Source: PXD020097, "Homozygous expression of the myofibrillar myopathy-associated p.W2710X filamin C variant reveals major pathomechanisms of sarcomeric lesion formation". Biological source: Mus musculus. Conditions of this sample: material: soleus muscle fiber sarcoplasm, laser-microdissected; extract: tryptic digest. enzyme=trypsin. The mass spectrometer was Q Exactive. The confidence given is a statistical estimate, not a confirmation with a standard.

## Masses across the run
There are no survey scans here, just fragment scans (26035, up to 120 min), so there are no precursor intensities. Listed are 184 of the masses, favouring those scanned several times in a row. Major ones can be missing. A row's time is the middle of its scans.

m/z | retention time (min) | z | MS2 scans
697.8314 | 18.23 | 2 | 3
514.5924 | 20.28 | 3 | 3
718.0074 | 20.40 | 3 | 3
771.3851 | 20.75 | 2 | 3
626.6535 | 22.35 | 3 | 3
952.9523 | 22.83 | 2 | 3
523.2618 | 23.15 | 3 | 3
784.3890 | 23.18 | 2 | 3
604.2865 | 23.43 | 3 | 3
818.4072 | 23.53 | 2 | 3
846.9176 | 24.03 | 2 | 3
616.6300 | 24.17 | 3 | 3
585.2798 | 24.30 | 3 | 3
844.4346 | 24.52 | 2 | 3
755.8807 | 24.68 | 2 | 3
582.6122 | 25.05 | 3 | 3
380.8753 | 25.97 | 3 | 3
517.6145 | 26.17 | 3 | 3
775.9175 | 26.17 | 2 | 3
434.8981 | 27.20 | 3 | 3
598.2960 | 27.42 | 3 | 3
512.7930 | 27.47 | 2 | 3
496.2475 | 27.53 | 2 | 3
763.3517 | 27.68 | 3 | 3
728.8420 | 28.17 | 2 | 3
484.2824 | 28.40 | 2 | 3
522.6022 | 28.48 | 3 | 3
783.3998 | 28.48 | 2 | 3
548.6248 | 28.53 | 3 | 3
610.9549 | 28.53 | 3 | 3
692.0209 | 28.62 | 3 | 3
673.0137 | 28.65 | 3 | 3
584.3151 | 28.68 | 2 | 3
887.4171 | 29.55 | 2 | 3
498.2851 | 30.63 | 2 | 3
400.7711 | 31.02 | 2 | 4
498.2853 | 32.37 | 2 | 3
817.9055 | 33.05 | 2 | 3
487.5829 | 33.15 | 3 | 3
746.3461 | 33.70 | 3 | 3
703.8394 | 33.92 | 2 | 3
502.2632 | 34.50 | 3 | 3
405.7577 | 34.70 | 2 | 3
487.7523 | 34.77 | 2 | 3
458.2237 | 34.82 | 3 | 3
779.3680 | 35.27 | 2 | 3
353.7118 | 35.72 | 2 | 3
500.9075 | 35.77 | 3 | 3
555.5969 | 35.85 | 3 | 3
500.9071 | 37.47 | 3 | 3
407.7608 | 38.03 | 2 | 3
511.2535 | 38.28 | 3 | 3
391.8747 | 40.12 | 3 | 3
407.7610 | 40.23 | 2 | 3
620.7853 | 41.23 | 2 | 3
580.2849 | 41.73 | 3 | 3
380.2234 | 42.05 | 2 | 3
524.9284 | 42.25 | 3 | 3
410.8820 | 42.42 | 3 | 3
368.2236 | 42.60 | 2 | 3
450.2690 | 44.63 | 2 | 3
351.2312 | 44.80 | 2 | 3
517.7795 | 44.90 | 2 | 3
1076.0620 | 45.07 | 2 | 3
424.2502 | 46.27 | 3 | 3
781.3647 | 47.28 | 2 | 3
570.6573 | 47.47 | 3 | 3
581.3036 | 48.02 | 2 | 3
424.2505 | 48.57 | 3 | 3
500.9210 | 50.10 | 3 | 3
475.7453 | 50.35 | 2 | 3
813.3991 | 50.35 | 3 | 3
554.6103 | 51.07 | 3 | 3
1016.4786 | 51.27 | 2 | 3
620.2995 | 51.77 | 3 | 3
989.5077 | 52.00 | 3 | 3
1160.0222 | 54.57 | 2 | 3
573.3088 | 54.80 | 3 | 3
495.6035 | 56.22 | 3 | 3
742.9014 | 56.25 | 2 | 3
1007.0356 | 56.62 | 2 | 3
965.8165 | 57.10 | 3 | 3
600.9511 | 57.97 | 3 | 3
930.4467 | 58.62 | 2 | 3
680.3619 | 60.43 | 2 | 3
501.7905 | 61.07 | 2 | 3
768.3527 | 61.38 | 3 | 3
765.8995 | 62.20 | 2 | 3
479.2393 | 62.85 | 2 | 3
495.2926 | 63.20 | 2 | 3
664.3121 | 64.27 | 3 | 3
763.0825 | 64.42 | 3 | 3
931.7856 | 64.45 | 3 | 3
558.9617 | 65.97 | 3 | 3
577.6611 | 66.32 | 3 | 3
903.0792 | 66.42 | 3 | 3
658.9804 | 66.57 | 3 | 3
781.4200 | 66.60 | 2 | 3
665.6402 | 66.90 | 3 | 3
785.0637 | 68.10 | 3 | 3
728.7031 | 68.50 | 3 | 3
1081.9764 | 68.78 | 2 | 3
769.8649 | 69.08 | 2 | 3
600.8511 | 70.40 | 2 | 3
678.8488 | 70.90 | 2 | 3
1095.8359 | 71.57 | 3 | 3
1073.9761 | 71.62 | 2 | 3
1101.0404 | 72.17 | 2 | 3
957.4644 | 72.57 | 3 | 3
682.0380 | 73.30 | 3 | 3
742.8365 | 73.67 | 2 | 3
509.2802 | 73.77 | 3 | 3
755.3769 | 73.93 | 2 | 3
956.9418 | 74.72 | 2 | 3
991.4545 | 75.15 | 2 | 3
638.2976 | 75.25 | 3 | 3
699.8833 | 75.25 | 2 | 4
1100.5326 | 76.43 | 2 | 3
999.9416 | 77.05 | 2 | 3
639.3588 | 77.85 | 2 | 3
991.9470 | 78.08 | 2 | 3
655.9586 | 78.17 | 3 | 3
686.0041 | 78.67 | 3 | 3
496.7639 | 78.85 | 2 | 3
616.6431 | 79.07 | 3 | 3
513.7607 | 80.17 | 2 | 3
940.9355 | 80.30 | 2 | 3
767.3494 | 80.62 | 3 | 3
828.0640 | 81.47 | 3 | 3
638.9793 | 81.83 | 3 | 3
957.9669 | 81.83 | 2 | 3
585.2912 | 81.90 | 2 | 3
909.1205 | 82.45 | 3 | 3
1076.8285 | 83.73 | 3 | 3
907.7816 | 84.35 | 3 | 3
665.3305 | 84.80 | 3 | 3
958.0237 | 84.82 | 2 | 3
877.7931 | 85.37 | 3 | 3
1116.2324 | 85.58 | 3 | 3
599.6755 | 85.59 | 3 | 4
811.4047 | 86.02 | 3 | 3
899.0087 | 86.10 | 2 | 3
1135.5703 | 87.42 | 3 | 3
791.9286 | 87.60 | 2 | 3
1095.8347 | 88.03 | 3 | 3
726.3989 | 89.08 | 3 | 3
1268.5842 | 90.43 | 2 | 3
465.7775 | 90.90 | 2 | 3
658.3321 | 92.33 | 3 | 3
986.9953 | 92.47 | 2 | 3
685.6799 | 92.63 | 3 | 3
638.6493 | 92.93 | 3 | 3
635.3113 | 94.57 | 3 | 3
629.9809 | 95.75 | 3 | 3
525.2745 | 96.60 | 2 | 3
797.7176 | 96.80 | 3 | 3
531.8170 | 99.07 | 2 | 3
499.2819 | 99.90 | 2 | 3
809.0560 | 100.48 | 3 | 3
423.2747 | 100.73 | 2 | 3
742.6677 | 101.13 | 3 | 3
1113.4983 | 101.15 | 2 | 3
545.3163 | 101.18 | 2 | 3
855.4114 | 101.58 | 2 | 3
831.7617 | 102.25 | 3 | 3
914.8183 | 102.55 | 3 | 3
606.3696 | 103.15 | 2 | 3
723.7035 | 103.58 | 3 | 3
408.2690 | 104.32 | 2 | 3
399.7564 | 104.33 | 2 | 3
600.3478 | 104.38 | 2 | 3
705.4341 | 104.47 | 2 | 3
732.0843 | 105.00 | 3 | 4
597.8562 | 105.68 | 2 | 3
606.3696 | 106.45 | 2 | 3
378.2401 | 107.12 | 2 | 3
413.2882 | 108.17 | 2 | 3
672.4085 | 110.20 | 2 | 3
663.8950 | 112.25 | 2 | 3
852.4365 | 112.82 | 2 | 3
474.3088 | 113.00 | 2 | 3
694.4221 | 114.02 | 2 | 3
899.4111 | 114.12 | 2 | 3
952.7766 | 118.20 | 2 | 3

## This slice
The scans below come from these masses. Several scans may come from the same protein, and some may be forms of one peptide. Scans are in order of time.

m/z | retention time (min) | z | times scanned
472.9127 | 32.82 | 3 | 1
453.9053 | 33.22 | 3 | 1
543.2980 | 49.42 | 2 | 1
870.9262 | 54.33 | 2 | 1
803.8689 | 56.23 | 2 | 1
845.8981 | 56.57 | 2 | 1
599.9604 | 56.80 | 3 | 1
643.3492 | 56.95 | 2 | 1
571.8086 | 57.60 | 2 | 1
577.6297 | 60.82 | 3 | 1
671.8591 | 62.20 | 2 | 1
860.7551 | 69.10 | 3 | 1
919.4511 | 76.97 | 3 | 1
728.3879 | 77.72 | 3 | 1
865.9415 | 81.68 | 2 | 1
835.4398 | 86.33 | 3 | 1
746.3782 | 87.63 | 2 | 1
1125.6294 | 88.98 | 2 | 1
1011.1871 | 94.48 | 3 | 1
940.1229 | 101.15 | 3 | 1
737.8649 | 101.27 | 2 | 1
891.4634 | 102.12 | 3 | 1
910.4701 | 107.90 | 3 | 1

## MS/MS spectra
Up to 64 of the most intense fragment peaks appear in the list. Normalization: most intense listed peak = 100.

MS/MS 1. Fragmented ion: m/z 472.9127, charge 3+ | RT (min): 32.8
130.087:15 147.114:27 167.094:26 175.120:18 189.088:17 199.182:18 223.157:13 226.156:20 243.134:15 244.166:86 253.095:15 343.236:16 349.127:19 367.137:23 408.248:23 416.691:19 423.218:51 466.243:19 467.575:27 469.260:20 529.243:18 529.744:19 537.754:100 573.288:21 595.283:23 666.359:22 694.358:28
Assignment: NDHISAH[Carbamidomethyl]LEVPK - 0.70; alternatively anything else - 0.30
Marked peaks:
130.087	y1-NH3
147.114	y1
226.156	y2-H2O
243.134	internal-LE
244.166	y2
253.095	internal-DH
343.236	y3
349.127	b3-H2O
367.137	b3
416.691	b7^2+
466.243	internal-ISAH[Carbamidomethyl]
469.260	y8^2+
529.243	b9-NH3^2+
529.744	b9-NH3^2+ isotope
537.754	b9^2+

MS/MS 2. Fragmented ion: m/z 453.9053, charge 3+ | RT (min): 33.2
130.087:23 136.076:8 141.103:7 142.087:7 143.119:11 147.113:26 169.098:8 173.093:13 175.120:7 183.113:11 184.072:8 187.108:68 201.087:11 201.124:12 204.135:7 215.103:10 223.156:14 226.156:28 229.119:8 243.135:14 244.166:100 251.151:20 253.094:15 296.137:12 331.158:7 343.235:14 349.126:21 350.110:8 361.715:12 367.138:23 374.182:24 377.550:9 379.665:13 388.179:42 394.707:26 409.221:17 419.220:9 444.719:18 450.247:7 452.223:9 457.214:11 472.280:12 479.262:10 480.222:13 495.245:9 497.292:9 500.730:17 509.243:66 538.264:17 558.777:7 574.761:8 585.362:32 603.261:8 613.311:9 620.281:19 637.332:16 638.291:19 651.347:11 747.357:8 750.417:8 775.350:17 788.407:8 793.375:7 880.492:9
Assignment: NDHISAHLEVPK - 0.99
Marked peaks:
130.087	y1-NH3
147.113	y1
183.113	internal-IS-H2O
184.072	b3^2+
201.124	internal-IS
223.156	internal-HI-CO
226.156	y2-H2O
229.119	internal-EV
243.135	internal-LE
244.166	y2
251.151	internal-HI
253.094	internal-DH
296.137	internal-SAH
343.235	y3
349.126	b3-H2O
350.110	b3-NH3
361.715	y6^2+
367.138	b3
377.550	y10^3+
379.665	b7-NH3^2+
388.179	b7^2+
409.221	internal-HISA
444.719	b8^2+
452.223	a4
472.280	y4
479.262	internal-HLEV
480.222	b4
497.292	y9^2+
500.730	b9-NH3^2+
509.243	b9^2+
558.777	b10^2+
585.362	y5
620.281	b6-H2O
638.291	b6
747.357	a7
775.350	b7
880.492	y8

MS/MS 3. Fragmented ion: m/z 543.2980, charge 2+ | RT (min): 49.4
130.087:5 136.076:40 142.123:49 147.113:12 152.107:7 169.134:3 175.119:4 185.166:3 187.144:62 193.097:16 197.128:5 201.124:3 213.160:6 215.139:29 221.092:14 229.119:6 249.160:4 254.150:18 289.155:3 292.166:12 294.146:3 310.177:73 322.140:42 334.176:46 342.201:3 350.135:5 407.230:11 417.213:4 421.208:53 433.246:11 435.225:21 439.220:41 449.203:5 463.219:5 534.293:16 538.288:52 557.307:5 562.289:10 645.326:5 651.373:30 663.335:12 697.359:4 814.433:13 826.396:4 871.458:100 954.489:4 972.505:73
Assignment: ITGYIVEYK - 0.99
Marked peaks:
130.087	y1-NH3
136.076	Y immonium
147.113	y1
185.166	internal-IV-CO
187.144	a2
193.097	internal-GY-CO
197.128	b2-H2O
201.124	internal-VE-CO
213.160	internal-IV
215.139	b2
221.092	internal-GY
229.119	internal-VE
254.150	b3-H2O
292.166	y2-H2O
310.177	y2
322.140	internal-TGY
334.176	internal-GYI
342.201	internal-IVE
407.230	a4
417.213	b4-H2O
421.208	y3-H2O
433.246	internal-GYIV
435.225	b4
439.220	y3
534.293	precursor-H2O^2+
538.288	y4
651.373	y5
814.433	y6
871.458	y7
954.489	y8-H2O
972.505	y8

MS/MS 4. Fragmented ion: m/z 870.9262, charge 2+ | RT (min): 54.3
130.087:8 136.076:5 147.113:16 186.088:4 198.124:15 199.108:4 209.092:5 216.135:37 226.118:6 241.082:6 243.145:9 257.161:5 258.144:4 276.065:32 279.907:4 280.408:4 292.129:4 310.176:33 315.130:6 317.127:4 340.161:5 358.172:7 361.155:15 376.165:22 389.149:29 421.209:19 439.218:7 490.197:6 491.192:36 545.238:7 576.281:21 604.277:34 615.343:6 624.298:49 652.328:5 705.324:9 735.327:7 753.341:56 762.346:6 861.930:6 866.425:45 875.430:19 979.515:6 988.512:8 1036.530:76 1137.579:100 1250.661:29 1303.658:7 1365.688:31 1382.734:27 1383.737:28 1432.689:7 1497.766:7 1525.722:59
Assignment: SKC[Carbamidomethyl]DITGLIEGQEYK - 0.99
Marked peaks:
130.087	y1-NH3
136.076	Y immonium
147.113	y1
186.088	internal-GQ
198.124	b2-H2O
199.108	b2-NH3
216.135	b2
276.065	internal-C[Carbamidomethyl]D
310.176	y2
315.130	internal-EGQ
376.165	b3
389.149	internal-C[Carbamidomethyl]DI
421.209	y3-H2O
439.218	y3
490.197	internal-C[Carbamidomethyl]DIT
491.192	b4
576.281	a5
604.277	b5
624.298	y5
705.324	b6
735.327	y6-H2O
753.341	y6
762.346	b7
861.930	precursor-H2O^2+
866.425	y7
875.430	b8
979.515	y8
988.512	b9
1036.530	y9
1137.579	y10
1250.661	y11
1365.688	y12
1525.722	y13

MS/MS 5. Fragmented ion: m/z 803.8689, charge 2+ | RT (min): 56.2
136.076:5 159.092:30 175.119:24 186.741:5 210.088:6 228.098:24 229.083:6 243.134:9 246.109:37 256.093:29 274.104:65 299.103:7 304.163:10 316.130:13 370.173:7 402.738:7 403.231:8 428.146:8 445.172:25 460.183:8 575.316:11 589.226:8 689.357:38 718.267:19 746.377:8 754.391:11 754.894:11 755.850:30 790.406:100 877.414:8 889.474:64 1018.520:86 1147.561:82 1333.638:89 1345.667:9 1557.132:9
Assignment: [Carbamidomethyl]-SEWEEVTNTAVER - 0.65; alternatively SE[Carbamidomethyl]WEEVTNTAVER - 0.05; alternatively anything else - 0.30
The fragments leave the site open.
Marked peaks, assuming the first:
159.092	W immonium
175.119	y1
246.109	a2
256.093	b2-H2O
274.104	b2
304.163	y2
316.130	internal-EW
403.231	y3
445.172	internal-EWE
460.183	b3
575.316	y5
589.226	b4
689.357	y6
718.267	b5
790.406	y7
889.474	y8
1018.520	y9
1147.561	y10
1333.638	y11

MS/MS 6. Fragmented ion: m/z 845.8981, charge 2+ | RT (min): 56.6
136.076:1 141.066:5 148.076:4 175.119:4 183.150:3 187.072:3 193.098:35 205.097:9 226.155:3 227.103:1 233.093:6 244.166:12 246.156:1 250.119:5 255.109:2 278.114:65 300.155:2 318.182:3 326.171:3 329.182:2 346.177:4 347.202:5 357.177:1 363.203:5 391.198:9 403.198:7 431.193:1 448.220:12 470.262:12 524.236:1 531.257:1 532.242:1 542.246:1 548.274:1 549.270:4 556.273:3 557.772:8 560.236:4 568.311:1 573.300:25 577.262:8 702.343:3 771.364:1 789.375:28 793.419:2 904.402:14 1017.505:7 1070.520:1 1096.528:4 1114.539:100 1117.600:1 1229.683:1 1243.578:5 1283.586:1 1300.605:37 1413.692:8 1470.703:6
Assignment: [Carbamidomethyl]-YGIGEPLDSEPETAR - 0.80; alternatively anything else - 0.20
Marked peaks:
136.076	Y immonium
175.119	y1
187.072	internal-GE
193.098	a1
227.103	internal-EP
246.156	y2
250.119	a2
278.114	b2
300.155	internal-IGE
326.171	internal-PLD
347.202	y3
357.177	internal-GIGE
363.203	a3
391.198	b3
448.220	b4
542.246	internal-PLDSE
549.270	a5
556.273	y5-NH3
557.772	y10^2+
573.300	y5
577.262	b5
702.343	y6
771.364	y7-H2O
789.375	y7
904.402	y8
1096.528	y10-H2O
1114.539	y10
1243.578	y11
1283.586	y12-NH3
1300.605	y12
1413.692	y13
1470.703	y14

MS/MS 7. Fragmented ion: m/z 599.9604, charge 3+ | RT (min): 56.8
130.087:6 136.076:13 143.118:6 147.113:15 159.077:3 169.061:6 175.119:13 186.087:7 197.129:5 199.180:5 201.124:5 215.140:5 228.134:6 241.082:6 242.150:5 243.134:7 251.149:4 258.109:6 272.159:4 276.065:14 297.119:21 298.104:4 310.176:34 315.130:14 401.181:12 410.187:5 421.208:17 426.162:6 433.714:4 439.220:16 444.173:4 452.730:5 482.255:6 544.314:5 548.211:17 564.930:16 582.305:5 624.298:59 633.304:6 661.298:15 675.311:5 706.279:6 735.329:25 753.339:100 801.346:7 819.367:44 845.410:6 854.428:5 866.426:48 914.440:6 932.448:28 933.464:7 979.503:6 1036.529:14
Against scan 4, this peptide measures about 57.02 Da heavier. Shared peaks include scan 4's y1, y2, y3, y5, y6, y7, y8 and y9. Shifted by that mass: scan 4's b4 to 548.211, b5 to 661.298, b7 to 819.367, b8 to 932.448.
Assignment: [Carbamidomethyl]-SKC[Carbamidomethyl]DITGLIEGQEYK - 0.70; alternatively anything else - 0.30
Marked peaks:
130.087	y1-NH3
136.076	Y immonium
147.113	y1
159.077	internal-TG
186.087	internal-GQ
197.129	internal-IT-H2O
215.140	internal-IT
243.134	internal-IE
258.109	internal-QE
272.159	internal-ITG
276.065	internal-C[Carbamidomethyl]D
297.119	internal-EGQ-H2O
310.176	y2
315.130	internal-EGQ
401.181	b7-H2O^2+
410.187	b7^2+
421.208	y3-H2O
433.714	y7^2+
439.220	y3
444.173	internal-EGQE
548.211	b4
624.298	y5
633.304	a5
661.298	b5
735.329	y6-H2O
753.339	y6
801.346	b7-H2O
819.367	b7
866.426	y7
914.440	b8-H2O
932.448	b8
979.503	y8
1036.529	y9

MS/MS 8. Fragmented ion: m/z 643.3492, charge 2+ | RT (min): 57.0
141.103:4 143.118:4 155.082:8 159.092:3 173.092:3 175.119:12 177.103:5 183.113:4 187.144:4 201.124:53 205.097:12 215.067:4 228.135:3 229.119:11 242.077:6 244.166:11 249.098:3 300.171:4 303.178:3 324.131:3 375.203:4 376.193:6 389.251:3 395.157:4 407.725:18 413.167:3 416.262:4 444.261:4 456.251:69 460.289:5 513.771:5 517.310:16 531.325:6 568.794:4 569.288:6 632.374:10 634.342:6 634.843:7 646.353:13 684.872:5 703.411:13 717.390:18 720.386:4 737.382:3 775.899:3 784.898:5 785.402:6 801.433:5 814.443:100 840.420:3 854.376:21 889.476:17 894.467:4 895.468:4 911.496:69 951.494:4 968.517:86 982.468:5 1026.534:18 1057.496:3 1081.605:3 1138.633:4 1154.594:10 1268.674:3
Assignment: FGIGPPAETIQR - 0.99
Marked peaks:
155.082	internal-GP
175.119	y1
177.103	a2
205.097	b2
228.135	internal-GIG
300.171	b3-H2O
303.178	y2
375.203	b4
407.725	y7^2+
416.262	y3
456.251	y8^2+
517.310	y4
634.342	precursor-H2O^2+
634.843	precursor-H2O^2+ isotope
646.353	y5
717.390	y6
814.443	y7
894.467	y8-NH3
895.468	y8-NH3 isotope
911.496	y8
951.494	y9-NH3
968.517	y9
1081.605	y10
1138.633	y11

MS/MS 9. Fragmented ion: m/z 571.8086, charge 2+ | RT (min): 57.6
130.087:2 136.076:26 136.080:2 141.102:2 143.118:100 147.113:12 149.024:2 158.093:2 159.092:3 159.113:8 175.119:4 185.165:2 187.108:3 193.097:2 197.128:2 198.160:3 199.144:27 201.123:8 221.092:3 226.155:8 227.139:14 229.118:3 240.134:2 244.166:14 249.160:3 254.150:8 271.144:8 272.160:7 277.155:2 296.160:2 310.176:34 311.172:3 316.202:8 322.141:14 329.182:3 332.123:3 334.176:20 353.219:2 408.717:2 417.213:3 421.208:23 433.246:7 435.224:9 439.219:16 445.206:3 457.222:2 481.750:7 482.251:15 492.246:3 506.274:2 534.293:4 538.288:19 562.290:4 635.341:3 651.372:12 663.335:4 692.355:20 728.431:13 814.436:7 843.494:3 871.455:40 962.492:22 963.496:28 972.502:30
Against scan 3, this peptide measures about 57.02 Da heavier. Shared peaks include scan 3's y1, y2, y3, y4, y5, y6, y7 and y8. Moved by the same mass: that scan's b2 to 272.160, b4 to 492.246.
Assignment: [Carbamidomethyl]-ITGYIVEYK - 0.85; alternatively anything else - 0.15
Marked peaks:
130.087	y1-NH3
136.076	Y immonium
143.118	a1
147.113	y1
193.097	internal-GY-CO
201.123	internal-VE-CO
221.092	internal-GY
229.118	internal-VE
244.166	a2
249.160	internal-YI-CO
254.150	b2-H2O
272.160	b2
277.155	internal-YI
310.176	y2
311.172	b3-H2O
322.141	internal-TGY
329.182	b3
334.176	internal-GYI
421.208	y3-H2O
433.246	internal-GYIV
435.224	internal-TGYI
439.219	y3
492.246	b4
538.288	y4
651.372	y5
814.436	y6
871.455	y7
972.502	y8

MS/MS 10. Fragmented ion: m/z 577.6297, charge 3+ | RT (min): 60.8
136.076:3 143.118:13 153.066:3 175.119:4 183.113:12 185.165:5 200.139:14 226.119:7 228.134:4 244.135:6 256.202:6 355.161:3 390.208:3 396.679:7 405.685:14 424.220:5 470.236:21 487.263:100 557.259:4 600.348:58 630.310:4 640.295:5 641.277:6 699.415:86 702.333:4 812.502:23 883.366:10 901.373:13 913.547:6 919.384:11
Assignment: QVVDDTC[Carbamidomethyl]TLVIPQSR - 0.99
Marked peaks:
175.119	y1
200.139	a2
226.119	internal-PQ
228.134	b2
244.135	y4^2+
390.208	y3
424.220	b4-H2O
470.236	y4-NH3
487.263	y4
557.259	b5
600.348	y5
640.295	b6-H2O
641.277	b6-NH3
699.415	y6
812.502	y7
901.373	b8-H2O
913.547	y8
919.384	b8

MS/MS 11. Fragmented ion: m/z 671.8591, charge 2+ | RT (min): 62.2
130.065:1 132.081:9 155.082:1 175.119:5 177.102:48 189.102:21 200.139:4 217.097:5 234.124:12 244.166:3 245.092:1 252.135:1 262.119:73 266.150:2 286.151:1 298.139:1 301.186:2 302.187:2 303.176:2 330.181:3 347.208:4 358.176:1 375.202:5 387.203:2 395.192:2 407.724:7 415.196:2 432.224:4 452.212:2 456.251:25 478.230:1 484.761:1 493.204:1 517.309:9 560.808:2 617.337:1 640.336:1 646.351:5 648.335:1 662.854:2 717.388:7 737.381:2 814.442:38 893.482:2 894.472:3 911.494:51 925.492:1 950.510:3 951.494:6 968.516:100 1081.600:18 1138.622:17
Relative to scan 8, the neutral mass is about 57.02 Da heavier. The peaks in common include scan 8's y6, y7, y7^2+, y8, y8^2+, y9, y10 and y11. Moved by the same mass: that scan's b2 to 262.119, b4 to 432.224.
Assignment: [Carbamidomethyl]-FGIGPPAETIQR - 0.80; alternatively anything else - 0.20
Marked peaks:
155.082	internal-GP
175.119	y1
177.102	a1
234.124	a2
252.135	internal-GPP
262.119	b2
266.150	internal-PPA
286.151	y2-NH3
298.139	internal-PAE
303.176	y2
347.208	a3
375.202	b3
395.192	internal-PPAE
407.724	y7^2+
432.224	b4
456.251	y8^2+
484.761	y9^2+
517.309	y4
560.808	y11-H2O^2+
646.351	y5
662.854	precursor-H2O^2+
717.388	y6
814.442	y7
893.482	y8-H2O
894.472	y8-NH3
911.494	y8
950.510	y9-H2O
951.494	y9-NH3
968.516	y9
1081.600	y10
1138.622	y11

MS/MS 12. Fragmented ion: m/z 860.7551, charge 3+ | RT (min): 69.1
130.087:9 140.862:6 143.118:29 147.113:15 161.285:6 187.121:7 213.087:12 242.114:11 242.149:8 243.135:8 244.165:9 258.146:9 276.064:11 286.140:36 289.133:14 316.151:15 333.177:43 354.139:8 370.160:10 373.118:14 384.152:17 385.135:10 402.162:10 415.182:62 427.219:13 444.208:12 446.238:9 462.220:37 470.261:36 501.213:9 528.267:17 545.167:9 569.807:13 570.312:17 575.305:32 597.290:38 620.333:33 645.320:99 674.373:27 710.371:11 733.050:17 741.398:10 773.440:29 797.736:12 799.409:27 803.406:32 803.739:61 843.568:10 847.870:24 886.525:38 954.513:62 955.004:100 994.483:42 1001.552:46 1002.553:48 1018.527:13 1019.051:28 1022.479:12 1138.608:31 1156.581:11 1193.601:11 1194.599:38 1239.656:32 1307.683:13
Assignment: [Carbamidomethyl]-DPDC[Carbamidomethyl]KPTIDLETHDIVVIEGEK - 0.55; alternatively DPD[Carbamidomethyl]C[Carbamidomethyl]KPTIDLETHDIVVIEGEK - 0.20; alternatively anything else - 0.25
The fragments leave the site open.
Marked peaks, assuming the first:
130.087	y1-NH3
147.113	y1
242.114	a2
258.146	y2-H2O
316.151	y3-NH3
333.177	y3
354.139	internal-THD
373.118	internal-PDC[Carbamidomethyl]
385.135	b3
427.219	internal-PTID
444.208	y4-H2O
462.220	y4
501.213	internal-PDC[Carbamidomethyl]K
545.167	b4
569.807	y10^2+
570.312	y10^2+ isotope
575.305	y5
620.333	y11^2+
674.373	y6
741.398	y13^2+
773.440	y7
803.406	y21^3+
803.739	y21^3+ isotope
847.870	b14^2+
886.525	y8
994.483	b17-H2O^2+
1001.552	y9
1002.553	y9 isotope
1138.608	y10
1239.656	y11

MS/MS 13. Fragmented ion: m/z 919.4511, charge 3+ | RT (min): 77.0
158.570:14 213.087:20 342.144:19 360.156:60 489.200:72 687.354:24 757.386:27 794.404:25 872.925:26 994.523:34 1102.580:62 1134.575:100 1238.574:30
Assignment: DPFEPPDAPDKPIVEDVTSNSM[Oxidation]LVK - 0.90
Marked peaks:
213.087	b2
342.144	b3-H2O
360.156	b3
489.200	b4
794.404	y7
994.523	y9
1102.580	y21-CH4SO^2+
1134.575	y21^2+

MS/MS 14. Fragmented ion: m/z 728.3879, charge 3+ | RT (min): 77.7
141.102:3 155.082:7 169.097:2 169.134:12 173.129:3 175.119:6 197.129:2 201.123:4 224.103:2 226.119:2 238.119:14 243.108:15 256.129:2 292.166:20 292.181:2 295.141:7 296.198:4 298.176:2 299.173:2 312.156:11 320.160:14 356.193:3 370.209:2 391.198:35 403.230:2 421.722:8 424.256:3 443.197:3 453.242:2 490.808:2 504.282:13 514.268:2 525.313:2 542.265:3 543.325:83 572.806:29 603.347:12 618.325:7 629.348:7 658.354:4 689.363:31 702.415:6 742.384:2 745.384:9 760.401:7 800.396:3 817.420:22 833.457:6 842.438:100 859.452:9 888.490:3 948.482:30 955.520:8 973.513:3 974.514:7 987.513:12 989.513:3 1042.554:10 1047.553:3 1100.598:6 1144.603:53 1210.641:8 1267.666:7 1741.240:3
Assignment: [Carbamidomethyl]-VYAINAAGVGPASLPSDPVTAR - 0.75; alternatively anything else - 0.25
Marked peaks:
141.102	internal-PA-CO
155.082	internal-GP
169.097	internal-PA
169.134	internal-PV-CO
173.129	internal-SL-CO
175.119	y1
197.129	internal-PV
201.123	internal-SL
226.119	internal-GPA
238.119	internal-PAS-H2O
256.129	internal-PAS
292.166	a2
298.176	internal-SLP
299.173	internal-AIN
312.156	internal-DPV
320.160	b2
370.209	internal-AINA
391.198	b3
421.722	y8^2+
504.282	b4
525.313	y5-H2O
543.325	y5
618.325	b5
658.354	y6
689.363	b6
742.384	b7-H2O
745.384	y7
760.401	b7
800.396	b8-NH3
817.420	b8
842.438	y8
955.520	y9
973.513	b10
1042.554	y10
1210.641	y12
1267.666	y13

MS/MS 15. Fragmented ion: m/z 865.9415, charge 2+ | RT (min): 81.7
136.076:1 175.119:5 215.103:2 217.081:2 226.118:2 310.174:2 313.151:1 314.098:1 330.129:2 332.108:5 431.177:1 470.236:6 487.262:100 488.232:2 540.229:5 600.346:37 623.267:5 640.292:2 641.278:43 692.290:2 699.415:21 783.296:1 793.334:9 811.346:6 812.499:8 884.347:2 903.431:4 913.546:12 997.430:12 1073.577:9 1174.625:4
The same neutral mass as scan 10, in a different charge state, but 21 min later. The peaks in common include that scan's y1, y4, y5, y6, y7 and y8.
Assignment: QVVDDTC[Carbamidomethyl]TLVIPQSR - 0.99
Marked peaks:
175.119	y1
215.103	internal-VD
217.081	internal-DT
226.118	internal-PQ
310.174	b3-NH3
313.151	internal-PQS
314.098	internal-DDT-H2O
330.129	internal-VDD
332.108	internal-DDT
431.177	internal-VDDT
470.236	y4-NH3
487.262	y4
540.229	b5-NH3
600.346	y5
640.292	b6-H2O
641.278	b6-NH3
699.415	y6
812.499	y7
913.546	y8
1073.577	y9
1174.625	y10

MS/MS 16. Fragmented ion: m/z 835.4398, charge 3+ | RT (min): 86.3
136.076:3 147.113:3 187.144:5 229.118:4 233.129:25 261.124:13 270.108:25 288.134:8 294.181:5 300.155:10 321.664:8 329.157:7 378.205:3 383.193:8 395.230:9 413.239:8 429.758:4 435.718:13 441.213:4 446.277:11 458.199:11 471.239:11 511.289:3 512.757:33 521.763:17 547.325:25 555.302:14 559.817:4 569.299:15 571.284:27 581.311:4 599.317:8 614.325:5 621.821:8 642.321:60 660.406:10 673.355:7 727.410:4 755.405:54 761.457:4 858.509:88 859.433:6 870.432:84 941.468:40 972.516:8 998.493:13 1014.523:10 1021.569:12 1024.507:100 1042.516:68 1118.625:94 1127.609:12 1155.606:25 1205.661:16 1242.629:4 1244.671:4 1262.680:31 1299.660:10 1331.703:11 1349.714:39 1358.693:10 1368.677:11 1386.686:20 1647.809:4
Assignment: RGDEIALDATISGSPYPTITWIK - 0.99
Marked peaks:
136.076	Y immonium
147.113	y1
229.118	internal-LD
233.129	internal-PY-CO
261.124	internal-PY
288.134	internal-TW
300.155	internal-ALD
321.664	b6^2+
329.157	b3
378.205	b7^2+
413.239	internal-IALD
429.758	y7^2+
435.718	b8^2+
446.277	y3
458.199	b4
471.239	b9^2+
511.289	y8^2+
512.757	b10-H2O^2+
521.763	b10^2+
547.325	y4
559.817	y9^2+
569.299	b11-H2O^2+
571.284	b5
599.317	internal-PTITW
614.325	a6
621.821	b12^2+
642.321	b6
660.406	y5
673.355	internal-PYPTIT
727.410	a7
755.405	b7
761.457	y6
858.509	y7
870.432	b8
941.468	b9
1014.523	a10
1021.569	y8
1024.507	b10-H2O
1042.516	b10
1118.625	y9
1127.609	a11
1155.606	b11
1205.661	y10
1242.629	b12
1244.671	y11-H2O
1262.680	y11
1299.660	b13
1331.703	y12-H2O
1349.714	y12
1358.693	a14
1368.677	b14-H2O
1386.686	b14

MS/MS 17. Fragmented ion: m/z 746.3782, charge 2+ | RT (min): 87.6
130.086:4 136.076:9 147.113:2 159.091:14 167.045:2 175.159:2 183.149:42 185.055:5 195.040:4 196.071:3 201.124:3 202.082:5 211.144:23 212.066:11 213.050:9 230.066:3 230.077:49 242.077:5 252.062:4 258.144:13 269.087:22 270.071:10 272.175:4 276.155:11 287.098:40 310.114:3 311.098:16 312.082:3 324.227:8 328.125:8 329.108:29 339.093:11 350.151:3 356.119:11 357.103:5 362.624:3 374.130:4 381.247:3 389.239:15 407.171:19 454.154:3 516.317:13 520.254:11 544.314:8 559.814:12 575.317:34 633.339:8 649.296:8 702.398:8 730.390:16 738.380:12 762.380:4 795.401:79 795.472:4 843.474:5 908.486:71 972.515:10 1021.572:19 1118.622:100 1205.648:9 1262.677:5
Assignment: DNGSPILGYWLEK - 0.99
Marked peaks:
130.086	y1-NH3
136.076	Y immonium
147.113	y1
159.091	W immonium
183.149	internal-PI-CO
202.082	a2
211.144	internal-PI
212.066	b2-H2O
213.050	b2-NH3
230.077	b2
258.144	y2-H2O
269.087	b3-H2O
270.071	b3-NH3
276.155	y2
287.098	b3
324.227	internal-PIL
350.151	internal-YW
356.119	b4-H2O
357.103	b4-NH3
374.130	b4
381.247	internal-PILG
389.239	y3
407.171	internal-GYW
454.154	b5-NH3
520.254	internal-LGYW
544.314	internal-PILGY
559.814	y9^2+
575.317	y4
730.390	internal-PILGYW
738.380	y5
795.401	y6
908.486	y7
1021.572	y8
1118.622	y9
1205.648	y10
1262.677	y11

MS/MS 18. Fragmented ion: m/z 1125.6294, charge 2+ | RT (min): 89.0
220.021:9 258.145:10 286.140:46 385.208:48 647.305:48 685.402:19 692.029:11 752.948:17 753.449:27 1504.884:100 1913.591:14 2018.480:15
Assignment: [Carbamidomethyl]-VEVFDVPGPVLDLKPVVTNR - 0.35; alternatively anything else - 0.65
Marked peaks:
258.145	a2
286.140	b2
385.208	b3
647.305	b5
685.402	y6
752.948	y14^2+
753.449	y14^2+ isotope
1504.884	y14

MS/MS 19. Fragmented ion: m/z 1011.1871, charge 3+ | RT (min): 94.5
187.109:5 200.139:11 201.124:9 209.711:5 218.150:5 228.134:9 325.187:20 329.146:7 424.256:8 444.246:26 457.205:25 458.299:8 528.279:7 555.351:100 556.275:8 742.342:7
Assignment: [Carbamidomethyl]-AVNDVGESEPSLPLNVVIQDDEVPPTIK - 0.40; alternatively anything else - 0.60
Marked peaks:
200.139	a2
201.124	internal-SL
228.134	b2
325.187	internal-PLN
329.146	internal-VND
424.256	internal-PLNV
457.205	b4
458.299	y4
528.279	a5
555.351	y5
556.275	b5
742.342	b7

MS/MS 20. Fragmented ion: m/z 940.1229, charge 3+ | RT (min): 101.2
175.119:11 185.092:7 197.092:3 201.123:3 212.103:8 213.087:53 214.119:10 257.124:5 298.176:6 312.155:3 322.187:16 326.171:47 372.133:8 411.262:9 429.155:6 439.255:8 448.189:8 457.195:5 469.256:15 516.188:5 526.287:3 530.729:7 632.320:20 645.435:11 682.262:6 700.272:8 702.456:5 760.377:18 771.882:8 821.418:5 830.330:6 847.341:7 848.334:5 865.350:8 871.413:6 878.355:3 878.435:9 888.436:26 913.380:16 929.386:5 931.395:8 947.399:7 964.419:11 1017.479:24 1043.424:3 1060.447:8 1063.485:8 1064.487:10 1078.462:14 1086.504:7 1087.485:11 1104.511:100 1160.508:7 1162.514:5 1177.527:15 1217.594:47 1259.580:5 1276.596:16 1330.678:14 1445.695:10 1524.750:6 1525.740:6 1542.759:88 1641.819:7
Assignment: VNPNC[Carbamidomethyl]GSTTFVVPDLISEQQYFFR - 0.99
Marked peaks:
175.119	y1
185.092	internal-PD-CO
197.092	b2-NH3
201.123	internal-IS
212.103	internal-NP
213.087	internal-PD
214.119	b2
257.124	internal-QQ
312.155	internal-VPD
322.187	y2
326.171	internal-PDL
372.133	internal-PNC[Carbamidomethyl]
429.155	internal-PNC[Carbamidomethyl]G
439.255	internal-PDLI
469.256	y3
516.188	internal-PNC[Carbamidomethyl]GS
526.287	internal-PDLIS
632.320	y4
760.377	y5
771.882	y12^2+
821.418	y13^2+
871.413	y6-NH3
888.436	y6
913.380	b9-H2O
931.395	b9
1017.479	y7
1060.447	b10-H2O
1078.462	b10
1086.504	y8-H2O
1087.485	y8-NH3
1104.511	y8
1160.508	b11-NH3
1177.527	b11
1217.594	y9
1259.580	b12-NH3
1276.596	b12
1330.678	y10
1445.695	y11
1524.750	y12-H2O
1525.740	y12-NH3
1542.759	y12
1641.819	y13

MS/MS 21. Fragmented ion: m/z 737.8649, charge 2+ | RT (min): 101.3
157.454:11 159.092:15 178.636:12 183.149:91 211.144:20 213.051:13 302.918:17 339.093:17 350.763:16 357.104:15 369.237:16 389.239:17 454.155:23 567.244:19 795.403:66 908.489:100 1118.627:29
Compared with scan 17, this peptide measures about 17.03 Da lighter. The peaks in common include that scan's y3, y6, y7 and y9. Moved by the same mass: that scan's b2 to 213.051, b4 to 357.104.
Assignment: DN[Ammonia-loss]GSPILGYWLEK - 0.75; alternatively anything else - 0.25
Marked peaks:
159.092	W immonium
183.149	internal-PI-CO
211.144	internal-PI
213.051	b2
339.093	b4-H2O
357.104	b4
389.239	y3
454.155	b5
567.244	b6
795.403	y6
908.489	y7
1118.627	y9

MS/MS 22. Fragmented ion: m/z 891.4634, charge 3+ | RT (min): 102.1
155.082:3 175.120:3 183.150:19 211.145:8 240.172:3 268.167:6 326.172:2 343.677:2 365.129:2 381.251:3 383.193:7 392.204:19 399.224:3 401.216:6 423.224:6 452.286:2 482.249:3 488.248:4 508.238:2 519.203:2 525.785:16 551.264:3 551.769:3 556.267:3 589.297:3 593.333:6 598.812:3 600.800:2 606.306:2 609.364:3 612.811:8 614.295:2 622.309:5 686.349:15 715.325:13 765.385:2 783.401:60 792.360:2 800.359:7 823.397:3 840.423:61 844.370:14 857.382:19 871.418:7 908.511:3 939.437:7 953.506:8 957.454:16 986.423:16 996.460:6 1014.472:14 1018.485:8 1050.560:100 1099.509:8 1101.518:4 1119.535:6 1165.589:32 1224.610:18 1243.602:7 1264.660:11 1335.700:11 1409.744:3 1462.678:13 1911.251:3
Assignment: FGC[Carbamidomethyl]GPPVEIGPILAVDPLGPPTSPER - 0.99
Marked peaks:
155.082	internal-GP
175.120	y1
183.150	internal-PI-CO
211.145	internal-PI
268.167	internal-IGP
326.172	internal-PVE
343.677	y6^2+
365.129	b3
381.251	internal-IGPI
383.193	internal-AVDP
392.204	y7^2+
399.224	internal-VEIG
401.216	y3
423.224	internal-PPVE
488.248	y4
519.203	b5
525.785	y10^2+
589.297	y5
593.333	internal-PPVEIG
609.364	internal-PILAVD
686.349	y6
715.325	b7
765.385	y7-H2O
783.401	y7
823.397	y8-NH3
840.423	y8
844.370	b8
939.437	b9-H2O
953.506	y9
957.454	b9
996.460	b10-H2O
1014.472	b10
1050.560	y10
1165.589	y11
1224.610	b12
1264.660	y12
1335.700	y13
Likely interfering peptide: RDVEELEFTVEDLIEGGEYEFR (3+, m/z 892.09): y4 614.295, y6 800.359, y7 857.382, b7 871.418, y8 986.423, b8 1018.485, y9 1099.509, b9 1119.535, b12 1462.678

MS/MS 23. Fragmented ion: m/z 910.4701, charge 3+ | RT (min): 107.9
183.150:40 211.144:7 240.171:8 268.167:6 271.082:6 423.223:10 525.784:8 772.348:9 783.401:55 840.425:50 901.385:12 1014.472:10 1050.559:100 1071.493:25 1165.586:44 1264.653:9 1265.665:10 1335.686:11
Assignment: [Carbamidomethyl]-FGC[Carbamidomethyl]GPPVEIGPILAVDPLGPPTSPER - 0.30; alternatively anything else - 0.70
Marked peaks:
183.150	internal-PI-CO
211.144	internal-PI
268.167	internal-IGP
423.223	internal-PPVE
525.784	y10^2+
772.348	b7
783.401	y7
840.425	y8
901.385	b8
1014.472	b9
1050.559	y10
1071.493	b10
1165.586	y11
1264.653	y12
1265.665	y12 isotope
1335.686	y13

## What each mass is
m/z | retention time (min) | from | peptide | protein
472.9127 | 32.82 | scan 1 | NDHISAH[Carbamidomethyl]LEVPK (uncertain) | Ttn, if the peptide is right
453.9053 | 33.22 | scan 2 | NDHISAHLEVPK | Ttn
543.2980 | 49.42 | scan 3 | ITGYIVEYK | Ttn
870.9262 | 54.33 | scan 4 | SKC[Carbamidomethyl]DITGLIEGQEYK | Ttn
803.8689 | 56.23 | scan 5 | [Carbamidomethyl]-SEWEEVTNTAVER (uncertain) | Ttn, if the peptide is right
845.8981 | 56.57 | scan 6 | [Carbamidomethyl]-YGIGEPLDSEPETAR (uncertain) | Ttn, if the peptide is right
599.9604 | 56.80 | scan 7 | [Carbamidomethyl]-SKC[Carbamidomethyl]DITGLIEGQEYK (uncertain) | Ttn, if the peptide is right
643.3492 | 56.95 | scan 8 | FGIGPPAETIQR | Ttn
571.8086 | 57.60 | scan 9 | [Carbamidomethyl]-ITGYIVEYK | Ttn
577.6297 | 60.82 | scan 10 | QVVDDTC[Carbamidomethyl]TLVIPQSR | Ttn
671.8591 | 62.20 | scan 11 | [Carbamidomethyl]-FGIGPPAETIQR (uncertain) | Ttn, if the peptide is right
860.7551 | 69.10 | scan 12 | [Carbamidomethyl]-DPDC[Carbamidomethyl]KPTIDLETHDIVVIEGEK (uncertain) | Ttn, if the peptide is right
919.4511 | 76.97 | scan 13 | DPFEPPDAPDKPIVEDVTSNSM[Oxidation]LVK | Ttn
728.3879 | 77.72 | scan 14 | [Carbamidomethyl]-VYAINAAGVGPASLPSDPVTAR (uncertain) | Ttn, if the peptide is right
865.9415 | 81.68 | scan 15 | QVVDDTC[Carbamidomethyl]TLVIPQSR | Ttn
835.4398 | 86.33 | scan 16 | RGDEIALDATISGSPYPTITWIK | Ttn
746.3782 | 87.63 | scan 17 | DNGSPILGYWLEK | Ttn
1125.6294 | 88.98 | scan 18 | [Carbamidomethyl]-VEVFDVPGPVLDLKPVVTNR (only a guess) | Ttn, if the peptide is right
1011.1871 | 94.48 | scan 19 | [Carbamidomethyl]-AVNDVGESEPSLPLNVVIQDDEVPPTIK (only a guess) | Ttn, if the peptide is right
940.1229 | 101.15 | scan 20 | VNPNC[Carbamidomethyl]GSTTFVVPDLISEQQYFFR | Ttn
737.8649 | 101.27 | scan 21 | DN[Ammonia-loss]GSPILGYWLEK (uncertain) | Ttn, if the peptide is right
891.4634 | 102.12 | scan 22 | FGC[Carbamidomethyl]GPPVEIGPILAVDPLGPPTSPER | Ttn
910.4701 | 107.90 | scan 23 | [Carbamidomethyl]-FGC[Carbamidomethyl]GPPVEIGPILAVDPLGPPTSPER (only a guess) | Ttn, if the peptide is right

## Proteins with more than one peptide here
- Scans 2, 3, 4, 8, 9, 10, 13, 15, 16, 17, 20 and 22: 10 peptides of Titin (Ttn, A2ASS6). These scans cover residues 16226-16237, 16482-16504, 16687-16711, 16717-16729, 17041-17055, 17064-17089, 17750-17773, 17780-17791, 17962-17976 and 18241-18249 of its 35213 residues. Scans 1, 5, 6, 7, 11, 12, 14, 18, 19, 21 and 23 may belong here too.